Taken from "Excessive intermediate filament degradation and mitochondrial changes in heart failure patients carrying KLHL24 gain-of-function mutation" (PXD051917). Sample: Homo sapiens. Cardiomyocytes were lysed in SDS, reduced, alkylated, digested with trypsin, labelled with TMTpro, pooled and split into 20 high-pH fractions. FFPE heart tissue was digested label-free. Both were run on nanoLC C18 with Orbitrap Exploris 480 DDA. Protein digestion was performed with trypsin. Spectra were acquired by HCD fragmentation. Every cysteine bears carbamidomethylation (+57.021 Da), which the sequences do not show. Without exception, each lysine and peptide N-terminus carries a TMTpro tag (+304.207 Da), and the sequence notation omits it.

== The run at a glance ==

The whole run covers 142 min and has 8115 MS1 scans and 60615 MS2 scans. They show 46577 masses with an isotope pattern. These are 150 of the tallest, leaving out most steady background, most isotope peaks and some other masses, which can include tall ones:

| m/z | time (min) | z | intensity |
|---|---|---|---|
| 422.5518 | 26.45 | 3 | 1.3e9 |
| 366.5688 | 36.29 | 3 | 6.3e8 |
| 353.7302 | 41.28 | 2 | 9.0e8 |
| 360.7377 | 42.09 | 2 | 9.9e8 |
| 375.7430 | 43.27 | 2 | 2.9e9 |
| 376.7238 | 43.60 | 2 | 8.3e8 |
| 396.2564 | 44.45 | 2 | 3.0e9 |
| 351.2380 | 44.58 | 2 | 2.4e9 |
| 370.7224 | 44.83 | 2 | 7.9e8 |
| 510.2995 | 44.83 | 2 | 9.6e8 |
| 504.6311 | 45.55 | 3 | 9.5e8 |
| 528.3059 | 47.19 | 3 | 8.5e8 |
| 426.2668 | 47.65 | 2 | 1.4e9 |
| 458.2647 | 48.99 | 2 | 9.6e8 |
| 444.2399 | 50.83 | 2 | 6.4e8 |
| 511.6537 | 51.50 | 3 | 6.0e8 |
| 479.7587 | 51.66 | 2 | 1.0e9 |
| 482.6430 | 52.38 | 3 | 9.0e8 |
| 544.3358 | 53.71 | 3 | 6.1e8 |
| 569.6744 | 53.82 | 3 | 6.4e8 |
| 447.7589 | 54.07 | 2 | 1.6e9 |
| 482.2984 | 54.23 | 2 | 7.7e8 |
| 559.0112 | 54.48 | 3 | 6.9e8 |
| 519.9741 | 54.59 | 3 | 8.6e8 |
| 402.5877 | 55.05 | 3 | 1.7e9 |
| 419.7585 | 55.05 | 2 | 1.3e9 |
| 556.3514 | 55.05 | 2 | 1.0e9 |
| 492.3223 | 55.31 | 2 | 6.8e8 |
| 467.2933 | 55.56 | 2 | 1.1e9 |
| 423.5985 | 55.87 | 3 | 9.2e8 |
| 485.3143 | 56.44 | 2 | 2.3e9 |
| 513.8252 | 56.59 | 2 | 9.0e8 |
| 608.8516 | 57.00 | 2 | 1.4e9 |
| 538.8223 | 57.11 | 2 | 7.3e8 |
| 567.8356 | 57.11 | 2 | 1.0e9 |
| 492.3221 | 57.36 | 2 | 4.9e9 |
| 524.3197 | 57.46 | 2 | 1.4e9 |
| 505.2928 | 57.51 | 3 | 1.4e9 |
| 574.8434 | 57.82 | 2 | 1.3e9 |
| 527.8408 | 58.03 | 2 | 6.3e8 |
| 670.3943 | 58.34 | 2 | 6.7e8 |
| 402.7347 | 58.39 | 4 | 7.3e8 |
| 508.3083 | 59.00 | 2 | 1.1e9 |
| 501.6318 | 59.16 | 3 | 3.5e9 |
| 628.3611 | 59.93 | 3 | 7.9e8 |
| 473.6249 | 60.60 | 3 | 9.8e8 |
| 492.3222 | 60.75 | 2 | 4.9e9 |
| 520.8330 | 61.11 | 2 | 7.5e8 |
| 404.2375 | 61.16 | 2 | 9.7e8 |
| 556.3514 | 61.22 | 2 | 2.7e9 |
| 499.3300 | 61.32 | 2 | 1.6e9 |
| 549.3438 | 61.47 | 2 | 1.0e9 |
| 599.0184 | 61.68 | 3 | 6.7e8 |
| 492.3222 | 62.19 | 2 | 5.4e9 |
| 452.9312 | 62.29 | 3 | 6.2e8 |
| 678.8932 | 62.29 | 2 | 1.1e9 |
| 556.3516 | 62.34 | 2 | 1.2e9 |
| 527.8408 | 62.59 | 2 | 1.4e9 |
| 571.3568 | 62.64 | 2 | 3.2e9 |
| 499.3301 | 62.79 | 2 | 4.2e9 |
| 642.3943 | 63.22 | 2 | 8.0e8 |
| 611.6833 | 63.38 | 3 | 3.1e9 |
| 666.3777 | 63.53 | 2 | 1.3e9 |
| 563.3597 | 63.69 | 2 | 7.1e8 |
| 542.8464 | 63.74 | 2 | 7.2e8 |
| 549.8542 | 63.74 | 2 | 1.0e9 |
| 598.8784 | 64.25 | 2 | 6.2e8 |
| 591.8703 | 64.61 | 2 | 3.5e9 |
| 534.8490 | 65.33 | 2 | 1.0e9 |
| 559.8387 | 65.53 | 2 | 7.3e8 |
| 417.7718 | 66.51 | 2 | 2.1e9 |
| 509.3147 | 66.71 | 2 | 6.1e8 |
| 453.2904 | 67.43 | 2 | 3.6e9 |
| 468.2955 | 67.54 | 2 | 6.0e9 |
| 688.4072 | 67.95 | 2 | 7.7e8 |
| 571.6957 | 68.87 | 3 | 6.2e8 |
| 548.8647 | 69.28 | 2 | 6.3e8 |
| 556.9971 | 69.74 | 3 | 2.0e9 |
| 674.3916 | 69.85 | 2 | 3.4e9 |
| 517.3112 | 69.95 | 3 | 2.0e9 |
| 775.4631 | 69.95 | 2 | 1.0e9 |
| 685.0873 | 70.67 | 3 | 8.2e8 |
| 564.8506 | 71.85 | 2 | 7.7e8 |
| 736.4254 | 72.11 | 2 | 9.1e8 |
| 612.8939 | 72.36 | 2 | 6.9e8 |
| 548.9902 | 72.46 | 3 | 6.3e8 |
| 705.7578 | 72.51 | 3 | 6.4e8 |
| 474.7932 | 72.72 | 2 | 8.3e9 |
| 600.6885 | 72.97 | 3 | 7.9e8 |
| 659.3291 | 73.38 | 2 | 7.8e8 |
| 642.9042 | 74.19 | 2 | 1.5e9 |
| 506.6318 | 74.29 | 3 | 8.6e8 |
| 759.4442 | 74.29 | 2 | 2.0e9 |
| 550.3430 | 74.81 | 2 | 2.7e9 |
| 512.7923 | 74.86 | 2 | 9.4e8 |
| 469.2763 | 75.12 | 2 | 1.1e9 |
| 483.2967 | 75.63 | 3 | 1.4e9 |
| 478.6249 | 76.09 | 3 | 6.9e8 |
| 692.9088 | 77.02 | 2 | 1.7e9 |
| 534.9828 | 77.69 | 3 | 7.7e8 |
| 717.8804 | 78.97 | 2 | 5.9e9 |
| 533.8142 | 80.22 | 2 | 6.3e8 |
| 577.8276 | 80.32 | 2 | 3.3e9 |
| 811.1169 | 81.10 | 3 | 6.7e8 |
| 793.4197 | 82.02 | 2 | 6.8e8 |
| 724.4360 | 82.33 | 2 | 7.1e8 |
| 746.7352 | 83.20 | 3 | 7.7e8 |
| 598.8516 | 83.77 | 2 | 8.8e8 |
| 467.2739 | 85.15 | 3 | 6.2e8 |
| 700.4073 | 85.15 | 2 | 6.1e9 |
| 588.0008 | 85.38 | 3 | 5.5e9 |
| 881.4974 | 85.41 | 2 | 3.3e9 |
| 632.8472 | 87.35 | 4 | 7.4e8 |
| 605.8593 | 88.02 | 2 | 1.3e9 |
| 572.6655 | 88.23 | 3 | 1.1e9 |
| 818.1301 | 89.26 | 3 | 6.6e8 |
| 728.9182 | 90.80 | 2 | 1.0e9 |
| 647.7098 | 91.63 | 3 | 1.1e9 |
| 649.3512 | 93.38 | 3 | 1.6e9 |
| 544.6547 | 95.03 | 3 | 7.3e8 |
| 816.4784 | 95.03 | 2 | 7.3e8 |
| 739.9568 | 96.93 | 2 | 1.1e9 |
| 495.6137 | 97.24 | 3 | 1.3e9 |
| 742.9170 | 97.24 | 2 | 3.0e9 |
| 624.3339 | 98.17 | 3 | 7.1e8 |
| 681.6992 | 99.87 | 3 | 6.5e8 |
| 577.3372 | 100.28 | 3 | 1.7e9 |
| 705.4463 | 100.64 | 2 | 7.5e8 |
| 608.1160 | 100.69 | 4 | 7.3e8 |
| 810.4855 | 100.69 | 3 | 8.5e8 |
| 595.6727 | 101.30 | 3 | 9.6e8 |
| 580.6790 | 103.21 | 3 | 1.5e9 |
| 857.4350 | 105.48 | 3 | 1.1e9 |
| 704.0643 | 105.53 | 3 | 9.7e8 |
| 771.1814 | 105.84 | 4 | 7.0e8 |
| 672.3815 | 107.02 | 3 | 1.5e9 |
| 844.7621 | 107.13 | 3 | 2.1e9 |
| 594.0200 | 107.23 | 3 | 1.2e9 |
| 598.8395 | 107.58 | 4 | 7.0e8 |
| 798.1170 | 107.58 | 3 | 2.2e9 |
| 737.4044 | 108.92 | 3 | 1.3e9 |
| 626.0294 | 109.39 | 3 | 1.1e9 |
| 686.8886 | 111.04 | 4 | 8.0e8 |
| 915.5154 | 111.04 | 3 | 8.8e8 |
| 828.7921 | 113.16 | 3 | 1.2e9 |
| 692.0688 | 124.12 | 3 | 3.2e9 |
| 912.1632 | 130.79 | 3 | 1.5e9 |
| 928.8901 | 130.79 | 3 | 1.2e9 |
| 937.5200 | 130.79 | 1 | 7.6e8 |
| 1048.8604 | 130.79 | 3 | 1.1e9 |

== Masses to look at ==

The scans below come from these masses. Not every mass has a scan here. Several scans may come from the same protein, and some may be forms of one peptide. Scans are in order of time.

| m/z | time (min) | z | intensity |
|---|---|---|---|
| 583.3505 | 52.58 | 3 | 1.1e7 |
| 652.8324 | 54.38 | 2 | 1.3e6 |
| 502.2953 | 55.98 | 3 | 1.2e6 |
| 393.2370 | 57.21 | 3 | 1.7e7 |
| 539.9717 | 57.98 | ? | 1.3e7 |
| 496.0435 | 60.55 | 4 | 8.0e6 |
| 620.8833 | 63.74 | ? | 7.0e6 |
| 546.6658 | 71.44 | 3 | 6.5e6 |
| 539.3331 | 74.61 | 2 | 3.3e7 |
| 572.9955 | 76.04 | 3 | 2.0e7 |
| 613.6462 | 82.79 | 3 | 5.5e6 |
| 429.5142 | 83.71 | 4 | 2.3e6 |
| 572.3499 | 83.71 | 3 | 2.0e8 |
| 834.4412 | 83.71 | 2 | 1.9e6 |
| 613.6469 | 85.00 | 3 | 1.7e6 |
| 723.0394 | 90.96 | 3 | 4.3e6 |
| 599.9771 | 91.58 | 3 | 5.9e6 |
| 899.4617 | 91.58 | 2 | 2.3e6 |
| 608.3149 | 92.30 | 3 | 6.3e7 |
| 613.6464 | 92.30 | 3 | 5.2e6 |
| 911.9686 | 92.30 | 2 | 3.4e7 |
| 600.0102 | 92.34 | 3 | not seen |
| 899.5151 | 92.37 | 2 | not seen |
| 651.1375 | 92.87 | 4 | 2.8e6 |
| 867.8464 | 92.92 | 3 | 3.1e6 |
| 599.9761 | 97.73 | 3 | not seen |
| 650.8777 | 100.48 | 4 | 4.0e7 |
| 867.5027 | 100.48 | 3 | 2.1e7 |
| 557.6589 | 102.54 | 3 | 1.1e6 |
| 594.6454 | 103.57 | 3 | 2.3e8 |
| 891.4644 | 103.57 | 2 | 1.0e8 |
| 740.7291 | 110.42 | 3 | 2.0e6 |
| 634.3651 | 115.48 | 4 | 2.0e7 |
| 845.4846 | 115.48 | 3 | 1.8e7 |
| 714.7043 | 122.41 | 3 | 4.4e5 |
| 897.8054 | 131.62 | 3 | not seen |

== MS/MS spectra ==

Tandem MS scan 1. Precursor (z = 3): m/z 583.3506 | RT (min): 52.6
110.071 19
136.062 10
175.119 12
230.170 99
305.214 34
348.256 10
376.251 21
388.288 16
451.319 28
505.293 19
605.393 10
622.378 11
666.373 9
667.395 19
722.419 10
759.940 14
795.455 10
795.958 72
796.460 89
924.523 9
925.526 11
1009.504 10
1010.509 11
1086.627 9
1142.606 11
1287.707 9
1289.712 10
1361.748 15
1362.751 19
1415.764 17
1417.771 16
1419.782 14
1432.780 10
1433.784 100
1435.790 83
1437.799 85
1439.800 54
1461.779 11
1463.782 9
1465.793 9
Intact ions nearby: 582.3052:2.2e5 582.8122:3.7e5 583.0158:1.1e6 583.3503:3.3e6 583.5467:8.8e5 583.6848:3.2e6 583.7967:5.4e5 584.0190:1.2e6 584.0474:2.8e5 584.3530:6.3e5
Candidate sequences:
1) AESGEKSK, 45%
Source protein: G patch domain-containing protein 8 (GPATCH8, Q9UKJ3), if the peptide is right
Fragment ions: y1 at 451.319 | y6²⁺ at 622.378 | b1 at 376.251 | b2 at 505.293 | a1 at 348.256 | tag ion at 305.214

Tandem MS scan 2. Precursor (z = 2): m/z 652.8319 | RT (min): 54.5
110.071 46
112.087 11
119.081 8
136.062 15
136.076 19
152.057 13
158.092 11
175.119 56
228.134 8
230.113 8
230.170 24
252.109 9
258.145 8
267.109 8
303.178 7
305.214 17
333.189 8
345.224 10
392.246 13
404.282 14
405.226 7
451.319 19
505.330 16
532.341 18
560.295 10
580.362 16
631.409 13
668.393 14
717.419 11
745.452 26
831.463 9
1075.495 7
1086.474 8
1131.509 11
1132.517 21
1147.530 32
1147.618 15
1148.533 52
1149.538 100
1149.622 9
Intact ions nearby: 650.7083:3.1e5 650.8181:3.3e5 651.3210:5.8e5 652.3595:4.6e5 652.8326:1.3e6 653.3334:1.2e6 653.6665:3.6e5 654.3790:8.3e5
Candidate sequences:
1) SIYCSSQR, 99%
Source protein: Protein PRRC2B (PRRC2B, Q5JSZ5)
Fragment ions: y1 at 175.119 | y2 at 303.178 | b1 at 392.246 | b2 at 505.330 | b3 at 668.393 | y1-NH3 at 158.092 | immonium R-NH3 at 112.087 | immonium Y at 136.076 | tag ion at 305.214

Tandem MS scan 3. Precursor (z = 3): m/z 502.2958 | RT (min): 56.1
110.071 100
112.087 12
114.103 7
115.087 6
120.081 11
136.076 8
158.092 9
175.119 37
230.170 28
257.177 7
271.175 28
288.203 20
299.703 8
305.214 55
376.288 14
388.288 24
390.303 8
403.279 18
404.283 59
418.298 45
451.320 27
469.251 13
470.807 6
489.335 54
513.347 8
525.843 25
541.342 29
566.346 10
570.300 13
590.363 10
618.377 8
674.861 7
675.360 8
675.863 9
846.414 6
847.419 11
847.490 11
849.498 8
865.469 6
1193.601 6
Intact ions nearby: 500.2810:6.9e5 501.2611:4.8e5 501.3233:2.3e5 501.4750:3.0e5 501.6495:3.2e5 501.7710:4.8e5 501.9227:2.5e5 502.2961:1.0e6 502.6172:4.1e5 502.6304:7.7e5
Candidate sequences:
1) VHVGNQDK, 99%
Source protein: F-box/LRR-repeat protein 17 (FBXL17, Q9UF56)
Fragment ions: y1 at 451.320 | y2 at 566.346 | y5 at 865.469 | b1 at 404.283 | b2 at 541.342 | b2²⁺ at 271.175 | a1 at 376.288 | a2 at 513.347 | immonium H at 110.071 | tag ion at 305.214

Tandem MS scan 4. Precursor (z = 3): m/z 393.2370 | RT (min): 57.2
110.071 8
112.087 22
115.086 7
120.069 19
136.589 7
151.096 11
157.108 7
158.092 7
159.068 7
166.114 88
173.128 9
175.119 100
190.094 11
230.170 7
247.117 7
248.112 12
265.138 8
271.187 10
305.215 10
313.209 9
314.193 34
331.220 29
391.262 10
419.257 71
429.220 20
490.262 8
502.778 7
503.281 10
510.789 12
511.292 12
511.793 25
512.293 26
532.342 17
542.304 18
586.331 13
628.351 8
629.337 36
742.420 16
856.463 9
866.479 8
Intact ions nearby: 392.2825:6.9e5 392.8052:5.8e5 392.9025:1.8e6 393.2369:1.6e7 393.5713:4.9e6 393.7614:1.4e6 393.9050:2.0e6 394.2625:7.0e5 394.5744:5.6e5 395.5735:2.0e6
Candidate sequences:
1) NLSLDRR, 99%
Source protein: Splicing regulator ARVCF (ARVCF, O00192)
Fragment ions: y1 at 175.119 | y2 at 331.220 | y2²⁺ at 166.114 | b1 at 419.257 | b2 at 532.342 | y1-H2O at 157.108 | y1-NH3 at 158.092 | y2-H2O at 313.209 | y2-NH3 at 314.193 | y3-NH3 at 429.220 | y4-NH3 at 542.304 | y5-H2O at 628.351 | y5-NH3 at 629.337 | y6-NH3 at 742.420 | a1 at 391.262 | immonium R-NH3 at 112.087 | tag ion at 305.215

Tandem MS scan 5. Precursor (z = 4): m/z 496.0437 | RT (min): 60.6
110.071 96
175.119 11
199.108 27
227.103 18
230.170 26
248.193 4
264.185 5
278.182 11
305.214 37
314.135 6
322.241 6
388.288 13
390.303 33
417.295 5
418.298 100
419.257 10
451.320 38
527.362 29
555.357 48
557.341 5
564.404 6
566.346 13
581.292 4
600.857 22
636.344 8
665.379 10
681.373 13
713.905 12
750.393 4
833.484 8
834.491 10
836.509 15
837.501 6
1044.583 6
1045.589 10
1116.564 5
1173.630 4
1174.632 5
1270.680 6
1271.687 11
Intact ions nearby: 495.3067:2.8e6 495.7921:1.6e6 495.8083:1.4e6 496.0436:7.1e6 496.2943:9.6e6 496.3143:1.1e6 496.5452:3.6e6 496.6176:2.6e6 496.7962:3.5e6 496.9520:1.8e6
Candidate sequences:
1) LHPESKDDK, 99%
Source protein: T-complex protein 1 subunit alpha (TCP1, P17987)
Fragment ions: y1 at 451.320 | y2 at 566.346 | y3 at 681.373 | y4²⁺ at 557.341 | y5²⁺ at 600.857 | y6²⁺ at 665.379 | y7²⁺ at 713.905 | b1 at 418.298 | b2 at 555.357 | b2²⁺ at 278.182 | a1 at 390.303 | a2 at 527.362 | int. PE-CO at 199.108 | int. PE at 227.103 | int. PES at 314.135 | int. SKDD at 750.393 | immonium H at 110.071 | tag ion at 305.214

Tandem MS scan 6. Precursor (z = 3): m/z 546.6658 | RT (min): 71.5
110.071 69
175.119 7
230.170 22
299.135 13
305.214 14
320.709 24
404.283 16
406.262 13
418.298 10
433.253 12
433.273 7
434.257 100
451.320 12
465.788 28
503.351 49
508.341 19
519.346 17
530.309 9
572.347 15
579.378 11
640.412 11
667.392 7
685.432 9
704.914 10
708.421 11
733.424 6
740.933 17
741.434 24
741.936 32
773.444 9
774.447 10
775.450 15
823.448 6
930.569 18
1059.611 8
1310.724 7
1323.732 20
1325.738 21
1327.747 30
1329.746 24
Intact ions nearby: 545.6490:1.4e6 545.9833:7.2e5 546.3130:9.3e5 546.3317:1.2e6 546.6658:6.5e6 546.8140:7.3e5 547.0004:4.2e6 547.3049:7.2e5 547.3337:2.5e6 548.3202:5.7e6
Candidate sequences:
1) RQILDEAGK, 99%
Source protein: Vinculin (VCL, P18206)
Fragment ions: y1 at 451.320 | y2 at 508.341 | y3 at 579.378 | y4 at 708.421 | y5 at 823.448 | b5 at 930.569 | b5²⁺ at 465.788 | b6 at 1059.611 | b6²⁺ at 530.309 | b2-NH3 at 572.347 | b3-NH3 at 685.432 | tag ion at 305.214

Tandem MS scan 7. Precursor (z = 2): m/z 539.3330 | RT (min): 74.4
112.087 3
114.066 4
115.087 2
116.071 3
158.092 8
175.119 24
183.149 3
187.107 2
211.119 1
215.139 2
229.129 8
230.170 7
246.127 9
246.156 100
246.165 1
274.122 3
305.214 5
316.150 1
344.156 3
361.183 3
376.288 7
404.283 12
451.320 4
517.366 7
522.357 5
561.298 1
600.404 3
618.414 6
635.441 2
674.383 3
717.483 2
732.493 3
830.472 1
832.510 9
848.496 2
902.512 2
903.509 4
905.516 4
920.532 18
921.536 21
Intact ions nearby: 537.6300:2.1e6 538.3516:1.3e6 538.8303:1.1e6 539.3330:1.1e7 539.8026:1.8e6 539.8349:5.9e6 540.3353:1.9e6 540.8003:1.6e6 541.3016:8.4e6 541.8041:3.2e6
Candidate sequences:
1) VLTVDAR, 99%
Source protein: sn-1-specific diacylglycerol lipase ABHD11 (ABHD11, Q8NFV4)
Fragment ions: y1 at 175.119 | y2 at 246.156 | y3 at 361.183 | y5 at 561.298 | y6 at 674.383 | b1 at 404.283 | b2 at 517.366 | b3 at 618.414 | b4 at 717.483 | b5 at 832.510 | y1-NH3 at 158.092 | y2-NH3 at 229.129 | y3-NH3 at 344.156 | b3-H2O at 600.404 | a1 at 376.288 | int. LT at 215.139 | int. TVD at 316.150 | immonium R-NH3 at 112.087 | tag ion at 305.214

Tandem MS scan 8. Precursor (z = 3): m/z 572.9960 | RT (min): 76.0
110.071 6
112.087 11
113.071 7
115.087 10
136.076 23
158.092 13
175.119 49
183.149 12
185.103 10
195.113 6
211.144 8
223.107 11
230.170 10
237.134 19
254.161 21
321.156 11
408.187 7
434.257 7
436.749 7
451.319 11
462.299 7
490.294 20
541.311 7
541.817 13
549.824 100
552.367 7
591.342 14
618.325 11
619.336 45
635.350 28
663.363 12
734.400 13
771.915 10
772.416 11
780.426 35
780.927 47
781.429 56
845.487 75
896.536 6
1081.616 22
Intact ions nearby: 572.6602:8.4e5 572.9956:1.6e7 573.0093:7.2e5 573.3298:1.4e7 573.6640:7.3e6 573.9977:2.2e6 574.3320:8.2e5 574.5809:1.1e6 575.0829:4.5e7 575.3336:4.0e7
Candidate sequences:
1) GGAEPRPLPLSYR, 90%
Source protein: sn-1-specific diacylglycerol lipase ABHD11 (ABHD11, Q8NFV4)
Fragment ions: y1 at 175.119 | y5 at 635.350 | y7 at 845.487 | y9²⁺ at 549.824 | b3 at 490.294 | b4 at 619.336 | b6²⁺ at 436.749 | b8²⁺ at 541.817 | y1-NH3 at 158.092 | y2-NH3 at 321.156 | y3-NH3 at 408.187 | y5-NH3 at 618.325 | y9-NH3 at 1081.616 | y9-NH3²⁺ at 541.311 | a3 at 462.299 | a4 at 591.342 | int. PL-CO at 183.149 | int. PL at 211.144 | int. PR at 254.161 | immonium R-NH3 at 112.087 | immonium Y at 136.076

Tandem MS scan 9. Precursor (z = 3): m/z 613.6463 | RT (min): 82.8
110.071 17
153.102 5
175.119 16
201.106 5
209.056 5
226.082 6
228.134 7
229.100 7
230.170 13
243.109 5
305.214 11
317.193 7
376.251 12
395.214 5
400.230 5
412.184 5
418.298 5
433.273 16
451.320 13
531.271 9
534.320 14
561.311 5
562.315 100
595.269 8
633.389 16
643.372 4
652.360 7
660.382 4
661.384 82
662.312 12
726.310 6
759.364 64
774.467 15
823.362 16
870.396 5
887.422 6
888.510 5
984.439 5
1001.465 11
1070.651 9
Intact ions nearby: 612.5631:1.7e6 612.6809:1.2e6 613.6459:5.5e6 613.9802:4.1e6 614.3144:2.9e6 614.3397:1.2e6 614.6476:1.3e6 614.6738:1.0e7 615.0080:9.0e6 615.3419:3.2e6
Candidate sequences:
1) AGEVINQPMMM[Oxidation]AAR, 60%
2) AGEVINQPMM[Oxidation]MAAR, 35%
The site of the modification is ambiguous.
Source protein: Vinculin (VCL, P18206)
Fragment ions, assuming the first: y1 at 175.119 | y3 at 317.193 | y5 at 595.269 | y6 at 726.310 | y7 at 823.362 | y7²⁺ at 412.184 | b1 at 376.251 | b2 at 433.273 | b3 at 562.315 | b4 at 661.384 | b5 at 774.467 | b6 at 888.510 | y4-CH4SO at 400.230 | y5-CH4SO at 531.271 | y6-CH4SO at 662.312 | y7-CH4SO at 759.364 | y8-CH4SO at 887.422 | y9-CH4SO at 1001.465 | b4-H2O at 643.372 | a3 at 534.320 | a4 at 633.389 | int. PM-CO at 201.106 | int. IN at 228.134 | int. PM at 229.100 | int. NQ at 243.109 | tag ion at 305.214

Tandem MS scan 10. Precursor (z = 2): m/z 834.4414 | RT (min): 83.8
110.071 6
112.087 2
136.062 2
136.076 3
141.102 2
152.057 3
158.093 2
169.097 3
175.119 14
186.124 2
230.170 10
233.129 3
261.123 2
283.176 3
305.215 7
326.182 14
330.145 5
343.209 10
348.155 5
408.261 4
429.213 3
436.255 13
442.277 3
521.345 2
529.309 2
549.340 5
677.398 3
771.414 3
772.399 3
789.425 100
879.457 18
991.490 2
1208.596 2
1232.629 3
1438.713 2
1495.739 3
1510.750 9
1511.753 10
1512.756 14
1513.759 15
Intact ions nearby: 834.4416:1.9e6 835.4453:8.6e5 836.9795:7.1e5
Candidate sequences:
1) MLQSDPYSVPAR, 99%
Source protein: Vinculin (VCL, P18206)
Fragment ions: y1 at 175.119 | y3 at 343.209 | y4 at 442.277 | y5 at 529.309 | y7 at 789.425 | y9 at 991.490 | y11 at 1232.629 | b1 at 436.255 | b2 at 549.340 | b3 at 677.398 | b5 at 879.457 | y1-NH3 at 158.093 | y3-NH3 at 326.182 | y7-H2O at 771.414 | y7-NH3 at 772.399 | b8-H2O at 1208.596 | a1 at 408.261 | a2 at 521.345 | int. PA-CO at 141.102 | int. PA at 169.097 | int. PY-CO at 233.129 | int. PY at 261.123 | int. PYS-H2O at 330.145 | int. PYS at 348.155 | immonium R-NH3 at 112.087 | immonium Y at 136.076 | tag ion at 305.215

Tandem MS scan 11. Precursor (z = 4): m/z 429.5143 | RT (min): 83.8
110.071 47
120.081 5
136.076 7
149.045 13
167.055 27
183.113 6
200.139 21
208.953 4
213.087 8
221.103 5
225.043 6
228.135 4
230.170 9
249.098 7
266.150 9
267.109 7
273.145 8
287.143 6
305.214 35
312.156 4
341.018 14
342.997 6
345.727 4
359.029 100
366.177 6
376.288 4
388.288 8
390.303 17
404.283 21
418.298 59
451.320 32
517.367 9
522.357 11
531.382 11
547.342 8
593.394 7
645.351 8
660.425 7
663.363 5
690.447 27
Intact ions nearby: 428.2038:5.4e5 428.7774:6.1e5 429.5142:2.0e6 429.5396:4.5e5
Candidate sequences:
1) LLEVEHPAAK, 99%
Source protein: T-complex protein 1 subunit alpha (TCP1, P17987)
Fragment ions: y1 at 451.320 | y2 at 522.357 | y3 at 593.394 | y4 at 690.447 | y4²⁺ at 345.727 | b1 at 418.298 | b2 at 531.382 | b3 at 660.425 | a1 at 390.303 | int. VEH at 366.177 | immonium H at 110.071 | tag ion at 305.214

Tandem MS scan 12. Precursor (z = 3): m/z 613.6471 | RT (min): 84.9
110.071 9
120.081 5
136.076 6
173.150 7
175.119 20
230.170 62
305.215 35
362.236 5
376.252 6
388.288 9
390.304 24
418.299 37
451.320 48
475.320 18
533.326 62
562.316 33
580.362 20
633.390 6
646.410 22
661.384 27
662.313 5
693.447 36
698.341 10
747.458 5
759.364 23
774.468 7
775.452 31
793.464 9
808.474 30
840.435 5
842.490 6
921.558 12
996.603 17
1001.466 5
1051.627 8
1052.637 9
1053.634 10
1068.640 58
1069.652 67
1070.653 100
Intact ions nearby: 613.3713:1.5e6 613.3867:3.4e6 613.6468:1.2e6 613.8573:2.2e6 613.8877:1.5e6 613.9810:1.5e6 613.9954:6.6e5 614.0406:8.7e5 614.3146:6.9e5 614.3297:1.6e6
Candidate sequences:
1) AGEVINQPM[Oxidation]MMAAR, 30%
2) AGEVINQPMMM[Oxidation]AAR, 30%
3) AGEVINQPMM[Oxidation]MAAR, 30%
The site of the modification is ambiguous.
Source protein: Vinculin (VCL, P18206)
Fragment ions, assuming the first: y1 at 175.119 | b1 at 376.252 | b3 at 562.316 | b4 at 661.384 | b5 at 774.468 | y6-CH4SO at 662.313 | y7-CH4SO at 759.364 | y9-CH4SO at 1001.466 | a4 at 633.390 | tag ion at 305.215

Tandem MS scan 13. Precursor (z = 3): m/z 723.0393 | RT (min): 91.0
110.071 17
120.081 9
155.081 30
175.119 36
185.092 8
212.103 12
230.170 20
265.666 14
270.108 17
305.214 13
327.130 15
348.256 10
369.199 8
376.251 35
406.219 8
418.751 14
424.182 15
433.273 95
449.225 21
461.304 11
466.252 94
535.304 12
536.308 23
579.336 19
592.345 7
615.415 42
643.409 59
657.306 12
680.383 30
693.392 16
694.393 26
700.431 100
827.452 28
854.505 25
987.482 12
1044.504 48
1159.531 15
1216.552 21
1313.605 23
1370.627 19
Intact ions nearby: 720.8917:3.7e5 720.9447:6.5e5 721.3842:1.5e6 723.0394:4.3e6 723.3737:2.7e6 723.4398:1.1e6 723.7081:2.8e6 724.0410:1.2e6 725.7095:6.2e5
Candidate sequences:
1) AGPLGPGPGDGCFTLPGHR, 99%
Source protein: Splicing regulator ARVCF (ARVCF, O00192)
Fragment ions: y1 at 175.119 | y3 at 369.199 | y4 at 466.252 | y5 at 579.336 | y6 at 680.383 | y7 at 827.452 | y8 at 987.482 | y9 at 1044.504 | y10 at 1159.531 | y11 at 1216.552 | y12 at 1313.605 | y12²⁺ at 657.306 | y13 at 1370.627 | b1 at 376.251 | b2 at 433.273 | b4 at 643.409 | b5 at 700.431 | b7 at 854.505 | y4-NH3 at 449.225 | a1 at 348.256 | a4 at 615.415 | int. GP at 155.081 | int. GPG at 212.103 | int. PGD at 270.108 | int. GPGD at 327.130 | int. PGPGD at 424.182 | immonium H at 110.071 | immonium F at 120.081 | tag ion at 305.214

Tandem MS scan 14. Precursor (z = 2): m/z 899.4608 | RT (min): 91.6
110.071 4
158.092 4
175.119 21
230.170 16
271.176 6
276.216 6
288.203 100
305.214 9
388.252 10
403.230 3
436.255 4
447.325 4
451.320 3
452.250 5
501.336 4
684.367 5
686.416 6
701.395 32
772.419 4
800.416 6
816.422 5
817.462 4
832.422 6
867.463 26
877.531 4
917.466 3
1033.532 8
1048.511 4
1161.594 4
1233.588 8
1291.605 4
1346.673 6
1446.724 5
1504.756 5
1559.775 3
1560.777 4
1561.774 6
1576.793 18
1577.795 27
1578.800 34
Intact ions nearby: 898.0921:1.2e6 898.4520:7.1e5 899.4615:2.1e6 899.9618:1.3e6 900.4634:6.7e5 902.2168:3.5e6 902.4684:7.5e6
Candidate sequences:
1) M[Oxidation]LGQMTDQVADLR, 99%
Source protein: Vinculin (VCL, P18206)
Fragment ions: y1 at 175.119 | y2 at 288.203 | y3 at 403.230 | y6 at 701.395 | y7 at 816.422 | y8 at 917.466 | y9 at 1048.511 | y11 at 1233.588 | y12 at 1346.673 | b1 at 452.250 | y1-NH3 at 158.092 | y2-NH3 at 271.176 | y6-NH3 at 684.367 | b2-CH4SO at 501.336 | b4-CH4SO at 686.416 | b7-CH4SO at 1033.532 | b8-CH4SO at 1161.594 | b11-CH4SO at 1446.724 | precursor-CH4SO²⁺ at 867.463 | tag ion at 305.214

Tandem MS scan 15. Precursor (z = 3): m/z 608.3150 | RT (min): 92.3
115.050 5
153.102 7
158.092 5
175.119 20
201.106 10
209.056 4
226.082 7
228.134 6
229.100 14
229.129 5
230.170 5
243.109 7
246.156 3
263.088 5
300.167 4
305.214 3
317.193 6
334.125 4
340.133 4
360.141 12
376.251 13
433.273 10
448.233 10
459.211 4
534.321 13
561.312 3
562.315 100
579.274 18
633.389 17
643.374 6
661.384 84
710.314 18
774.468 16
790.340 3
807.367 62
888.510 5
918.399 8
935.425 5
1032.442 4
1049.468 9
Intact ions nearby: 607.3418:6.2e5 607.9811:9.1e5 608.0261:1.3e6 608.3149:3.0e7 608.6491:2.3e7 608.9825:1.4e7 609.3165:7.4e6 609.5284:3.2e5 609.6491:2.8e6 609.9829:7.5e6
Candidate sequences:
1) AGEVINQPMMMAAR, 99%
Source protein: Vinculin (VCL, P18206)
Fragment ions: y1 at 175.119 | y2 at 246.156 | y3 at 317.193 | y4 at 448.233 | y5 at 579.274 | y6 at 710.314 | y7 at 807.367 | y8 at 935.425 | y9 at 1049.468 | b1 at 376.251 | b2 at 433.273 | b3 at 562.315 | b4 at 661.384 | b5 at 774.468 | b6 at 888.510 | y1-NH3 at 158.092 | y2-NH3 at 229.129 | y3-NH3 at 300.167 | y7-NH3 at 790.340 | y8-NH3 at 918.399 | y9-NH3 at 1032.442 | b4-H2O at 643.374 | a3 at 534.321 | a4 at 633.389 | int. PM-CO at 201.106 | int. IN at 228.134 | int. PM at 229.100 | int. NQ at 243.109 | int. MM at 263.088 | int. MMA at 334.125 | int. PMM at 360.141 | tag ion at 305.214

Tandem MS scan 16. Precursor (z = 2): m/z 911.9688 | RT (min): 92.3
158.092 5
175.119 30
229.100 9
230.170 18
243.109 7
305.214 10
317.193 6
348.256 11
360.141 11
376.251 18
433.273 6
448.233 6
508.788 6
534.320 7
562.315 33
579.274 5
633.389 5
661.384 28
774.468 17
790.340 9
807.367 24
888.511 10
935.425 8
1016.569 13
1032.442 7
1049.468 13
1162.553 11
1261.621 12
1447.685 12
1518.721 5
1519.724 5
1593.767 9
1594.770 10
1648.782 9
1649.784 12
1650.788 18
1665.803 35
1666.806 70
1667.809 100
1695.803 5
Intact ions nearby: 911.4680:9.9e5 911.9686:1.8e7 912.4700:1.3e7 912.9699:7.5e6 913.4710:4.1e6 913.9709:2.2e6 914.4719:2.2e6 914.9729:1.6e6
The same neutral mass as scan 15, at another charge and at about the same time. The peaks in common include scan 15's b6, y1, y3, y4, y5, y7, y8 and y9.
Candidate sequences:
1) AGEVINQPMMMAAR, 99%
Source protein: Vinculin (VCL, P18206)
Fragment ions: y1 at 175.119 | y3 at 317.193 | y4 at 448.233 | y5 at 579.274 | y7 at 807.367 | y8 at 935.425 | y9 at 1049.468 | y10 at 1162.553 | y11 at 1261.621 | y13 at 1447.685 | b1 at 376.251 | b2 at 433.273 | b3 at 562.315 | b4 at 661.384 | b5 at 774.468 | b6 at 888.511 | b7 at 1016.569 | y1-NH3 at 158.092 | y7-NH3 at 790.340 | y9-NH3 at 1032.442 | a1 at 348.256 | a3 at 534.320 | a4 at 633.389 | int. PM at 229.100 | int. NQ at 243.109 | int. PMM at 360.141 | tag ion at 305.214

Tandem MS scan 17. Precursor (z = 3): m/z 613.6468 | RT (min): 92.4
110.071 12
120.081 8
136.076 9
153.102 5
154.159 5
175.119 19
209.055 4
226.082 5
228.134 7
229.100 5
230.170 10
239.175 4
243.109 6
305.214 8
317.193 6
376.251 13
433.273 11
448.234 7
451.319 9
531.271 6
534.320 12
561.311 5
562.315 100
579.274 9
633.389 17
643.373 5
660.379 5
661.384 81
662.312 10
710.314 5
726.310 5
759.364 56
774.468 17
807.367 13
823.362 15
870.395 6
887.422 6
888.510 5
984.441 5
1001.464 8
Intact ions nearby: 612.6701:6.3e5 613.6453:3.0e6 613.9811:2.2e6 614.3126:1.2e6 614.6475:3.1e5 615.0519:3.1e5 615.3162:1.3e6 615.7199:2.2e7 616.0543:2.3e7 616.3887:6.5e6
Compared with scan 15, the neutral mass is about 16.00 Da heavier. The peaks in common include that scan's b3, b4, b5, b6, y1, y3, y4 and y5. Shifted by that mass: scan 15's y6 to 726.310, y7 to 823.362.
Candidate sequences:
1) AGEVINQPM[Oxidation]MMAAR, 95%
2) AGEVINQPMM[Oxidation]MAAR, 5%
The site of the modification is ambiguous.
Source protein: Vinculin (VCL, P18206)
Fragment ions, assuming the first: y1 at 175.119 | y3 at 317.193 | y4 at 448.234 | y5 at 579.274 | y6 at 726.310 | y7 at 823.362 | b1 at 376.251 | b2 at 433.273 | b3 at 562.315 | b4 at 661.384 | b5 at 774.468 | b6 at 888.510 | y6-CH4SO at 662.312 | y7-CH4SO at 759.364 | y8-CH4SO at 887.422 | y9-CH4SO at 1001.464 | b4-H2O at 643.373 | a3 at 534.320 | a4 at 633.389 | int. IN at 228.134 | int. NQ at 243.109 | tag ion at 305.214

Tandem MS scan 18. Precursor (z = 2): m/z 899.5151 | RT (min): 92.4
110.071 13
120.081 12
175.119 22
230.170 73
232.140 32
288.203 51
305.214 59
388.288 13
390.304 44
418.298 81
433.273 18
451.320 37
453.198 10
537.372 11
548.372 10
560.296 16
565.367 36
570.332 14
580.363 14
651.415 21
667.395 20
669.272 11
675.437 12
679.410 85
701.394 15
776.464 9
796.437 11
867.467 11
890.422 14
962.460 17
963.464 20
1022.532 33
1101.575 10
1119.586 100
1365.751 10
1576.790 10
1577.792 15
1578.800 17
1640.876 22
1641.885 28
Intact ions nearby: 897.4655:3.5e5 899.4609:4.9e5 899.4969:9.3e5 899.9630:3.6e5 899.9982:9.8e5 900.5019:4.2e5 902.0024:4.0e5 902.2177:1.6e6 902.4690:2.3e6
Candidate sequences:
1) QHLLTNLVEVDGR, 90%
Source protein: sn-1-specific diacylglycerol lipase ABHD11 (ABHD11, Q8NFV4)
Fragment ions: y1 at 175.119 | y2 at 232.140 | y12 at 1365.751 | b1 at 433.273 | b2 at 570.332 | immonium H at 110.071 | tag ion at 305.214
Likely interfering peptide: LFNPPEESEK (2+), giving y1 at 451.320 | b2 at 565.367 | y2 at 580.363 | y3 at 667.395 | b3 at 679.410 | b4 at 776.464 | y4 at 796.437 | y6 at 1022.532 | y7 at 1119.586

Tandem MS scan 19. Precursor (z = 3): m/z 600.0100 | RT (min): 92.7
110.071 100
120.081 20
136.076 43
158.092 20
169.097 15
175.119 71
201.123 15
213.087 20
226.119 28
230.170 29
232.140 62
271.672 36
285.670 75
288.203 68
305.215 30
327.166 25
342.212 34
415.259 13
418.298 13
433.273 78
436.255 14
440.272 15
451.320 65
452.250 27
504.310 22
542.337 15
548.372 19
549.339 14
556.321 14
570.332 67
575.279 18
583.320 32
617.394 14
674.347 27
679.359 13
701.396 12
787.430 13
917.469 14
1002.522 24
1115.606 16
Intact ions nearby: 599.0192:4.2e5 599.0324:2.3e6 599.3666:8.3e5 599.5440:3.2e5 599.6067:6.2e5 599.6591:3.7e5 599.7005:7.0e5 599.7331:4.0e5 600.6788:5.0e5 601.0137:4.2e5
The same neutral mass as scan 18, at another charge and at about the same time. Recurring here: that scan's b1, b2, y1 and y2.
Candidate sequences:
1) QHLLTNLVEVDGR, 99%
Source protein: sn-1-specific diacylglycerol lipase ABHD11 (ABHD11, Q8NFV4)
Fragment ions: y1 at 175.119 | y2 at 232.140 | y5 at 575.279 | y6 at 674.347 | y7 at 787.430 | y9 at 1002.522 | y10 at 1115.606 | b1 at 433.273 | b2 at 570.332 | b2²⁺ at 285.670 | b3²⁺ at 342.212 | y1-NH3 at 158.092 | b5-H2O²⁺ at 440.272 | a2 at 542.337 | immonium H at 110.071 | tag ion at 305.215

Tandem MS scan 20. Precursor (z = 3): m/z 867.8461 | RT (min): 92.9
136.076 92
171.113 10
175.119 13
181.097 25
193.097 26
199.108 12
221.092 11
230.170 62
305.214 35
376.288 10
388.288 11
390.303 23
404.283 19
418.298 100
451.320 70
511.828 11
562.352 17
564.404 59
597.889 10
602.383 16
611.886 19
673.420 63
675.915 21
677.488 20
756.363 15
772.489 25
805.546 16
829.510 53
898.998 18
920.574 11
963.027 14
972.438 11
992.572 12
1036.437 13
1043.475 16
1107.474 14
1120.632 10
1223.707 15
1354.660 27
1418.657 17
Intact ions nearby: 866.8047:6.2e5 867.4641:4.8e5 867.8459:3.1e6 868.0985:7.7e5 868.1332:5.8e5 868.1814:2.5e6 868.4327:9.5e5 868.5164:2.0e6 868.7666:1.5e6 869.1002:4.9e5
Candidate sequences:
1) VGKETVQTTEDQILK, 99%
Source protein: Vinculin (VCL, P18206)
Fragment ions: y1 at 451.320 | y2 at 564.404 | y3 at 677.488 | y4 at 805.546 | y5 at 920.574 | b1 at 404.283 | b4²⁺ at 511.828 | b5²⁺ at 562.352 | b6²⁺ at 611.886 | b7²⁺ at 675.915 | b11²⁺ at 898.998 | b12²⁺ at 963.027 | a1 at 376.288 | tag ion at 305.214
Likely interfering peptide: IPSAVGYQPTLATDM[Oxidation]GTM[Oxidation]QER (3+), giving y1 at 175.119 | b3 at 602.383 | b4 at 673.420 | b5 at 772.489 | b6 at 829.510 | b7 at 992.572 | b8 at 1120.632

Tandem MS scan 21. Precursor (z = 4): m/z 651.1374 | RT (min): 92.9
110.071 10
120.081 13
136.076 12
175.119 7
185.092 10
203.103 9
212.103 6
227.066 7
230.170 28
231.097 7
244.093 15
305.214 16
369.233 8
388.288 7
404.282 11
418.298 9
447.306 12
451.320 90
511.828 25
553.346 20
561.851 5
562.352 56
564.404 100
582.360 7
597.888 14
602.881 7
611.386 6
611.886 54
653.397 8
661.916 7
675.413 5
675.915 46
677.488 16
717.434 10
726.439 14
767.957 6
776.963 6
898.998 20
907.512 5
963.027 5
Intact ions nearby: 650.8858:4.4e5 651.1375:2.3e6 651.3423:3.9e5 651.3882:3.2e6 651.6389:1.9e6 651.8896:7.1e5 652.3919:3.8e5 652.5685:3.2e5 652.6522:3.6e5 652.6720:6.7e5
Same neutral mass as scan 20, at another charge and at about the same time. Shared peaks include scan 20's b5²⁺, b6²⁺, b7²⁺, b11²⁺, b12²⁺, y1, y2 and y3.
Candidate sequences:
1) VGKETVQTTEDQILK, 99%
Source protein: Vinculin (VCL, P18206)
Fragment ions: y1 at 451.320 | y2 at 564.404 | y3 at 677.488 | b1 at 404.282 | b3²⁺ at 447.306 | b4²⁺ at 511.828 | b5²⁺ at 562.352 | b6²⁺ at 611.886 | b7²⁺ at 675.915 | b8²⁺ at 726.439 | b9²⁺ at 776.963 | b11²⁺ at 898.998 | b12²⁺ at 963.027 | b5-H2O²⁺ at 553.346 | b6-H2O²⁺ at 602.881 | b8-H2O²⁺ at 717.434 | b9-H2O²⁺ at 767.957 | int. TT-H2O at 185.092 | int. TT at 203.103 | int. ET at 231.097 | int. DQ at 244.093 | tag ion at 305.214

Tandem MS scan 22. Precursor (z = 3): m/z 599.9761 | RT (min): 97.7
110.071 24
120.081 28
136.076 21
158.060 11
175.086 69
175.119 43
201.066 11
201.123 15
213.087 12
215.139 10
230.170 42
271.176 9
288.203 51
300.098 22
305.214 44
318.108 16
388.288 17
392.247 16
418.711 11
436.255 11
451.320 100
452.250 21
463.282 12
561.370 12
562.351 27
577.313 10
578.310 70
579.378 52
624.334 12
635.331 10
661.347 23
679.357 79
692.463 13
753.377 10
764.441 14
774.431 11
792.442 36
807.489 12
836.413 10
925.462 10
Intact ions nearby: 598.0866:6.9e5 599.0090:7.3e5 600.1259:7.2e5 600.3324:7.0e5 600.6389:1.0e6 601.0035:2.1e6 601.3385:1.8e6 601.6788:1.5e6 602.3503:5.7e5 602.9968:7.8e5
Same neutral mass as scan 14, in a different charge state, but 6 min later. The peaks in common include scan 14's b1, y1 and y2.
Candidate sequences:
1) M[Oxidation]LGQMTDQVADLR, 55%
2) MLGQM[Oxidation]TDQVADLR, 10%
3) SGETNSCVEEIIR, 5%
Source protein: Vinculin (VCL, P18206), if the peptide is right
Fragment ions, assuming the first: y1 at 175.119 | y2 at 288.203 | b1 at 452.250 | y2-NH3 at 271.176 | tag ion at 305.214

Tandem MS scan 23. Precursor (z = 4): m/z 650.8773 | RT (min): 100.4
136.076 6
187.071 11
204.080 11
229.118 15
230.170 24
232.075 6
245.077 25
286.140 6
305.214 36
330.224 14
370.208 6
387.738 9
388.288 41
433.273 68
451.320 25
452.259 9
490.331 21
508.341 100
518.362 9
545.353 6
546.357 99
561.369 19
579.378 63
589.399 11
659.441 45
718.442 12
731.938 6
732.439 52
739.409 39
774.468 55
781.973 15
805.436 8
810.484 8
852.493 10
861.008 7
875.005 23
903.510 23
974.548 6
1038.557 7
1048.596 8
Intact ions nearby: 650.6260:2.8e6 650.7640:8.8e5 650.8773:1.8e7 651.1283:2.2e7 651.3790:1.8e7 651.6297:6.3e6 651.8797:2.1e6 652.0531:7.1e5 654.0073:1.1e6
Candidate sequences:
1) QILDEAGKVGELCAGK, 99%
Source protein: Vinculin (VCL, P18206)
Fragment ions: y1 at 451.320 | y2 at 508.341 | y3 at 579.378 | y4 at 739.409 | y4²⁺ at 370.208 | y5 at 852.493 | y7 at 1038.557 | b1 at 433.273 | b2 at 546.357 | b3 at 659.441 | b4 at 774.468 | b5 at 903.510 | b6 at 974.548 | b8²⁺ at 732.439 | b9²⁺ at 781.973 | b10²⁺ at 810.484 | b11²⁺ at 875.005 | y2-H2O at 490.331 | y3-H2O at 561.369 | a2 at 518.362 | int. GE at 187.071 | int. CA-CO at 204.080 | int. LD at 229.118 | int. CA at 232.075 | int. DE at 245.077 | int. VGE at 286.140 | int. GKV at 589.399 | int. KVGE at 718.442 | tag ion at 305.214

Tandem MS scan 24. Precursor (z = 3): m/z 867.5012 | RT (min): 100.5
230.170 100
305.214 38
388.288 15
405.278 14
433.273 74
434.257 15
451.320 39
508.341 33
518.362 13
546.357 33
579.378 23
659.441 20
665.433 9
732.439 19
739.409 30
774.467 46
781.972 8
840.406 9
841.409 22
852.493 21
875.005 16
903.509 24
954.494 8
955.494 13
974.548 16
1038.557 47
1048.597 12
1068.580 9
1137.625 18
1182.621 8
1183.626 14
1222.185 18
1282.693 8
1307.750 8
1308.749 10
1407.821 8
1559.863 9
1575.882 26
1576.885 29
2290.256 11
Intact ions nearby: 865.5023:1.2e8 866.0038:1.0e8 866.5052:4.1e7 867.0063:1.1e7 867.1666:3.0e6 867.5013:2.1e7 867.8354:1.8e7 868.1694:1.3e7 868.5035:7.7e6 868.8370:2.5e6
Same neutral mass as scan 23, at another charge and at about the same time. Shared peaks include scan 23's b9²⁺, b11²⁺, y1, y2, y3, y4, y5 and y7.
Candidate sequences:
1) QILDEAGKVGELCAGK, 99%
Source protein: Vinculin (VCL, P18206)
Fragment ions: y1 at 451.320 | y2 at 508.341 | y3 at 579.378 | y4 at 739.409 | y5 at 852.493 | y7 at 1038.557 | y8 at 1137.625 | b1 at 433.273 | b2 at 546.357 | b3 at 659.441 | b4 at 774.467 | b5 at 903.509 | b6 at 974.548 | b8²⁺ at 732.439 | b9²⁺ at 781.972 | b11²⁺ at 875.005 | a1 at 405.278 | a2 at 518.362 | tag ion at 305.214

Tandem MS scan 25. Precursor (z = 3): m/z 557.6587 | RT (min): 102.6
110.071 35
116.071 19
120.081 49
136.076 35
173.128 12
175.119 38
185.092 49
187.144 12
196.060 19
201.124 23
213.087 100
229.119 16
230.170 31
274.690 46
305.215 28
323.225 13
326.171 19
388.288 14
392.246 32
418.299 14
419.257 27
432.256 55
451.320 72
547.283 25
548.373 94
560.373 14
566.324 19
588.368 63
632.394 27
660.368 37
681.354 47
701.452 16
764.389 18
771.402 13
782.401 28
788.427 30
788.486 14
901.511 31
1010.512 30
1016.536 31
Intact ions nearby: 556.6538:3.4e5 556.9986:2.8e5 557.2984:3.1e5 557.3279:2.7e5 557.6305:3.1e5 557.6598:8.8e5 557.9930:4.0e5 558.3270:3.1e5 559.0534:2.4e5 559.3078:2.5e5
Candidate sequences:
1) NFDTLDLPK, 99%
Source protein: Splicing regulator ARVCF (ARVCF, O00192)
Fragment ions: y1 at 451.320 | y2 at 548.373 | y2²⁺ at 274.690 | b1 at 419.257 | b2 at 566.324 | b3 at 681.354 | b4 at 782.401 | b6 at 1010.512 | b4-H2O at 764.389 | int. DLP at 326.171 | immonium F at 120.081 | tag ion at 305.215

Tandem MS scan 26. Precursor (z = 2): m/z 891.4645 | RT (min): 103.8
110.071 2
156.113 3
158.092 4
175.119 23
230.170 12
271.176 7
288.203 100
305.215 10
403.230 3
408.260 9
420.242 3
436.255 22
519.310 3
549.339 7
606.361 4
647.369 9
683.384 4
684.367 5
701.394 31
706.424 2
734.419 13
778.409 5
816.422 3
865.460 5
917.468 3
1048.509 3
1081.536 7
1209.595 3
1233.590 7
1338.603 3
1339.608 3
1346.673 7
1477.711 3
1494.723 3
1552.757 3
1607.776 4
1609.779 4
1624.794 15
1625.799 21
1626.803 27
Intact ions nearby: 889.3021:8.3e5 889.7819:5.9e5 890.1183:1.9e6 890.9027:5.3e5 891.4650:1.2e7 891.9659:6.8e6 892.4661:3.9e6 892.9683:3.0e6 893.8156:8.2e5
Relative to scan 14, this peptide measures about 15.99 Da lighter. The peaks in common include that scan's y2, y3, y6, y7, y8, y9, y11 and y12. Moved by the same mass: that scan's b1 to 436.255.
Candidate sequences:
1) MLGQMTDQVADLR, 99%
Source protein: Vinculin (VCL, P18206)
Fragment ions: y1 at 175.119 | y2 at 288.203 | y3 at 403.230 | y6 at 701.394 | y7 at 816.422 | y8 at 917.468 | y9 at 1048.509 | y11 at 1233.590 | y12 at 1346.673 | b1 at 436.255 | b2 at 549.339 | b3 at 606.361 | b4 at 734.419 | b5 at 865.460 | b7 at 1081.536 | b8 at 1209.595 | b11 at 1494.723 | y1-NH3 at 158.092 | y2-NH3 at 271.176 | y6-H2O at 683.384 | y6-NH3 at 684.367 | b11-NH3 at 1477.711 | a1 at 408.260 | a4 at 706.424 | tag ion at 305.215

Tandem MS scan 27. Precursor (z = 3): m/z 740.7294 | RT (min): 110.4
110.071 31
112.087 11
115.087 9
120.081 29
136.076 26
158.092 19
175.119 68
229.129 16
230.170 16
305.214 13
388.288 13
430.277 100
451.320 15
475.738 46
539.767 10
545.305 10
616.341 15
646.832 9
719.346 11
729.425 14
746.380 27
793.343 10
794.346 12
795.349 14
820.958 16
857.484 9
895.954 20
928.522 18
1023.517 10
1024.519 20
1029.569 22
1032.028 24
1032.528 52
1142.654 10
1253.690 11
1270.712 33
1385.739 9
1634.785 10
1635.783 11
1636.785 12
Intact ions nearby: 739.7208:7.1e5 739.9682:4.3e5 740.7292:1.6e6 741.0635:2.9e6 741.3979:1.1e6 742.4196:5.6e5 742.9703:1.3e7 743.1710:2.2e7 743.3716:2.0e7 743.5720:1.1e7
Candidate sequences:
1) CDRVDQLTAQLADLAAR, 99%
Source protein: Vinculin (VCL, P18206)
Fragment ions: y1 at 175.119 | y4 at 430.277 | y5 at 545.305 | y6 at 616.341 | y7 at 729.425 | y8 at 857.484 | y9 at 928.522 | y10 at 1029.569 | y11 at 1142.654 | y12 at 1270.712 | y13 at 1385.739 | y15²⁺ at 820.958 | b5²⁺ at 475.738 | b6²⁺ at 539.767 | b8²⁺ at 646.832 | b10²⁺ at 746.380 | b13²⁺ at 895.954 | y1-NH3 at 158.092 | y2-NH3 at 229.129 | y12-NH3 at 1253.690 | b3-NH3 at 719.346 | immonium R-NH3 at 112.087 | tag ion at 305.214

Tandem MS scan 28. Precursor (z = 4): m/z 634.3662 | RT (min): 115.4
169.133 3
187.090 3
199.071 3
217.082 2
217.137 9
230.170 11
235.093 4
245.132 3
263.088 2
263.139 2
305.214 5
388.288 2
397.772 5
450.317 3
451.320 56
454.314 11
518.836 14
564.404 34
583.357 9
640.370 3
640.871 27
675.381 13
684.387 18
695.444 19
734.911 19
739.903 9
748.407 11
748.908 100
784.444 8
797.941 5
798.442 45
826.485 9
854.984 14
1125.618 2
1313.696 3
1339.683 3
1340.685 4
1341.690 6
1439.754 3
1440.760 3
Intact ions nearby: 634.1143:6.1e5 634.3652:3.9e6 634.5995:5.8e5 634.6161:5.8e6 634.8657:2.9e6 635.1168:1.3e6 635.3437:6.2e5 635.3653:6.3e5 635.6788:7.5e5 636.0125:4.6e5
Candidate sequences:
1) GKIEEDSEVLMMIK, 99%
Source protein: Protein CutA (CUTA, O60888)
Fragment ions: y1 at 451.320 | y2 at 564.404 | y3 at 695.444 | y4 at 826.485 | b2²⁺ at 397.772 | b3²⁺ at 454.314 | b4²⁺ at 518.836 | b5²⁺ at 583.357 | b6²⁺ at 640.871 | b7²⁺ at 684.387 | b8²⁺ at 748.908 | b9²⁺ at 798.442 | b10²⁺ at 854.984 | b7-H2O²⁺ at 675.381 | b8-H2O²⁺ at 739.903 | int. SE-H2O at 199.071 | int. SE at 217.082 | int. LM-CO at 217.137 | int. MM-CO at 235.093 | int. LM at 245.132 | int. MM at 263.088 | tag ion at 305.214

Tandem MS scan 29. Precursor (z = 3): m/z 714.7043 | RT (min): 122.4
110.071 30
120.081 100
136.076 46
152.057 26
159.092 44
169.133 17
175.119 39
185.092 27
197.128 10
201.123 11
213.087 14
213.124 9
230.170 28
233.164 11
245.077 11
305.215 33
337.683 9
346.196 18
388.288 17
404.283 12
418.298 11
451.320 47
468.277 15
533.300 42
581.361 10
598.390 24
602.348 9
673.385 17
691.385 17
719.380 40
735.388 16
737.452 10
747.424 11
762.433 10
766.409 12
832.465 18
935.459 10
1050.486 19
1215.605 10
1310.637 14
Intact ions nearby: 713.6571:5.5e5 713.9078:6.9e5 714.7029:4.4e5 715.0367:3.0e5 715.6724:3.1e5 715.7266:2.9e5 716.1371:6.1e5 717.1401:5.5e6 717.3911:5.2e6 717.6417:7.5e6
Candidate sequences:
1) NNWIFIDEEQAFGVR, 90%
Source protein: Protein PRRC2B (PRRC2B, Q5JSZ5)
Fragment ions: y1 at 175.119 | y8 at 935.459 | y9 at 1050.486 | y11 at 1310.637 | b2 at 533.300 | b3 at 719.380 | b4 at 832.465 | a3 at 691.385 | immonium F at 120.081 | immonium W at 159.092 | tag ion at 305.215

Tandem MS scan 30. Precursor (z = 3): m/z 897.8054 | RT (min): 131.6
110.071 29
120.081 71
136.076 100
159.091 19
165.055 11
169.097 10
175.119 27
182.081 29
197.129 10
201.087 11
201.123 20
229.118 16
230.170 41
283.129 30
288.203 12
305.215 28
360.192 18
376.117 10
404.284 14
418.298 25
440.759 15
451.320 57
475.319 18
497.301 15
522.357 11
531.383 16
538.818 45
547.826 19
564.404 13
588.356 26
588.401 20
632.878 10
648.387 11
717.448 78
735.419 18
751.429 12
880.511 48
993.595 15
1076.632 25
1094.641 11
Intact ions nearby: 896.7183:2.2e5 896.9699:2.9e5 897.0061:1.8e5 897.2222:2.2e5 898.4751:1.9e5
Candidate sequences:
1) GILEYLTVAEVVETMEDLVTY, 90%
Source protein: Vinculin (VCL, P18206)
Fragment ions: y1 at 182.081 | y2 at 283.129 | b2 at 475.319 | b3 at 588.401 | b4 at 717.448 | b5 at 880.511 | b6 at 993.595 | b7 at 1094.641 | b7-H2O at 1076.632 | int. MED at 376.117 | immonium Y at 136.076 | tag ion at 305.215

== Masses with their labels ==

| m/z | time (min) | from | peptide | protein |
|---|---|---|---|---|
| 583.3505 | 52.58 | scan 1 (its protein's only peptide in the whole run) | AESGEKSK (only a guess) | GPATCH8, if the peptide is right (rests on one peptide) |
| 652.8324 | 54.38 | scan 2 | SIYCSSQR | PRRC2B |
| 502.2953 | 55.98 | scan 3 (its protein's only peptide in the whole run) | VHVGNQDK | FBXL17 (rests on one peptide) |
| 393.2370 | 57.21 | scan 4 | NLSLDRR | ARVCF |
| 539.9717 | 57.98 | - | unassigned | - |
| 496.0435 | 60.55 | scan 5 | LHPESKDDK | TCP1 |
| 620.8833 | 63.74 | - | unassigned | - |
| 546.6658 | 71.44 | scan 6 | RQILDEAGK | VCL |
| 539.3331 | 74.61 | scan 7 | VLTVDAR | ABHD11 |
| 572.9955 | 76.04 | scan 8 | GGAEPRPLPLSYR | ABHD11 |
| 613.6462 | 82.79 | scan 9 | AGEVINQPMMM[Oxidation]AAR (site uncertain) | VCL |
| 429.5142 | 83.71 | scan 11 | LLEVEHPAAK | TCP1 |
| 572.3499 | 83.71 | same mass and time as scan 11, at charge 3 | LLEVEHPAAK | TCP1 |
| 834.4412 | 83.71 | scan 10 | MLQSDPYSVPAR | VCL |
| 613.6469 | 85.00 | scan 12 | AGEVINQPM[Oxidation]MMAAR (site uncertain) | VCL |
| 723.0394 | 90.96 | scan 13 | AGPLGPGPGDGCFTLPGHR | ARVCF |
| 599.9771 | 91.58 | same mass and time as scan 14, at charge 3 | M[Oxidation]LGQMTDQVADLR | VCL |
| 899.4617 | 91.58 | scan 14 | M[Oxidation]LGQMTDQVADLR | VCL |
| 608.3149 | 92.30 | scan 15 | AGEVINQPMMMAAR | VCL |
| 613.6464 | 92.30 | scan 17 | AGEVINQPM[Oxidation]MMAAR (site uncertain) | VCL |
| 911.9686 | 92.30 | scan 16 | AGEVINQPMMMAAR | VCL |
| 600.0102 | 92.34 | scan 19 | QHLLTNLVEVDGR | ABHD11 |
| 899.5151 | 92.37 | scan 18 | QHLLTNLVEVDGR | ABHD11 |
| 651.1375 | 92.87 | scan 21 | VGKETVQTTEDQILK | VCL |
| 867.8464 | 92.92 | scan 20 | VGKETVQTTEDQILK | VCL |
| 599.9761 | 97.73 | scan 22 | M[Oxidation]LGQMTDQVADLR (uncertain) | VCL, if the peptide is right |
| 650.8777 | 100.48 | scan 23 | QILDEAGKVGELCAGK | VCL |
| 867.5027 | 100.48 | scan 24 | QILDEAGKVGELCAGK | VCL |
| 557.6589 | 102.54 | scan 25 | NFDTLDLPK | ARVCF |
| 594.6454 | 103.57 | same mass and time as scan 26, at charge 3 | MLGQMTDQVADLR | VCL |
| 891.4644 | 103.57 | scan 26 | MLGQMTDQVADLR | VCL |
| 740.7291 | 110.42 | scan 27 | CDRVDQLTAQLADLAAR | VCL |
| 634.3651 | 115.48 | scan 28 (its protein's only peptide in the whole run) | GKIEEDSEVLMMIK | CUTA (rests on one peptide) |
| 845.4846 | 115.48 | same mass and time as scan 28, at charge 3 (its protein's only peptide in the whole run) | GKIEEDSEVLMMIK | CUTA (rests on one peptide) |
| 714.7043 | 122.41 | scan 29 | NNWIFIDEEQAFGVR | PRRC2B |
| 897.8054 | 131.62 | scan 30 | GILEYLTVAEVVETMEDLVTY | VCL |

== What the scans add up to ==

- Scans 2 and 29: 2 peptides of Protein PRRC2B (PRRC2B, Q5JSZ5). These scans cover residues 1047-1061 and 1098-1105 of its 2229 residues.
- Scans 4, 13 and 25: 3 peptides of Splicing regulator ARVCF (ARVCF, O00192). These scans cover residues 215-233, 639-647 and 735-741 of its 962 residues.
- Scans 5 and 11: 2 peptides of T-complex protein 1 subunit alpha (TCP1, P17987). These scans cover residues 64-73 and 533-541 of its 556 residues.
- Scans 6, 9, 10, 12, 14, 15, 16, 17, 20, 21, 23, 24, 26, 27 and 30: 8 peptides of Vinculin (VCL, P18206). These scans cover residues 57-71, 94-105, 140-160, 300-316, 327-339, 545-561 and 890-903 of its 1134 residues. Scan 22 may belong here too.
- Scans 7, 8, 18 and 19: 3 peptides of sn-1-specific diacylglycerol lipase ABHD11 (ABHD11, Q8NFV4). These scans cover residues 37-49, 88-94 and 208-220 of its 306 residues.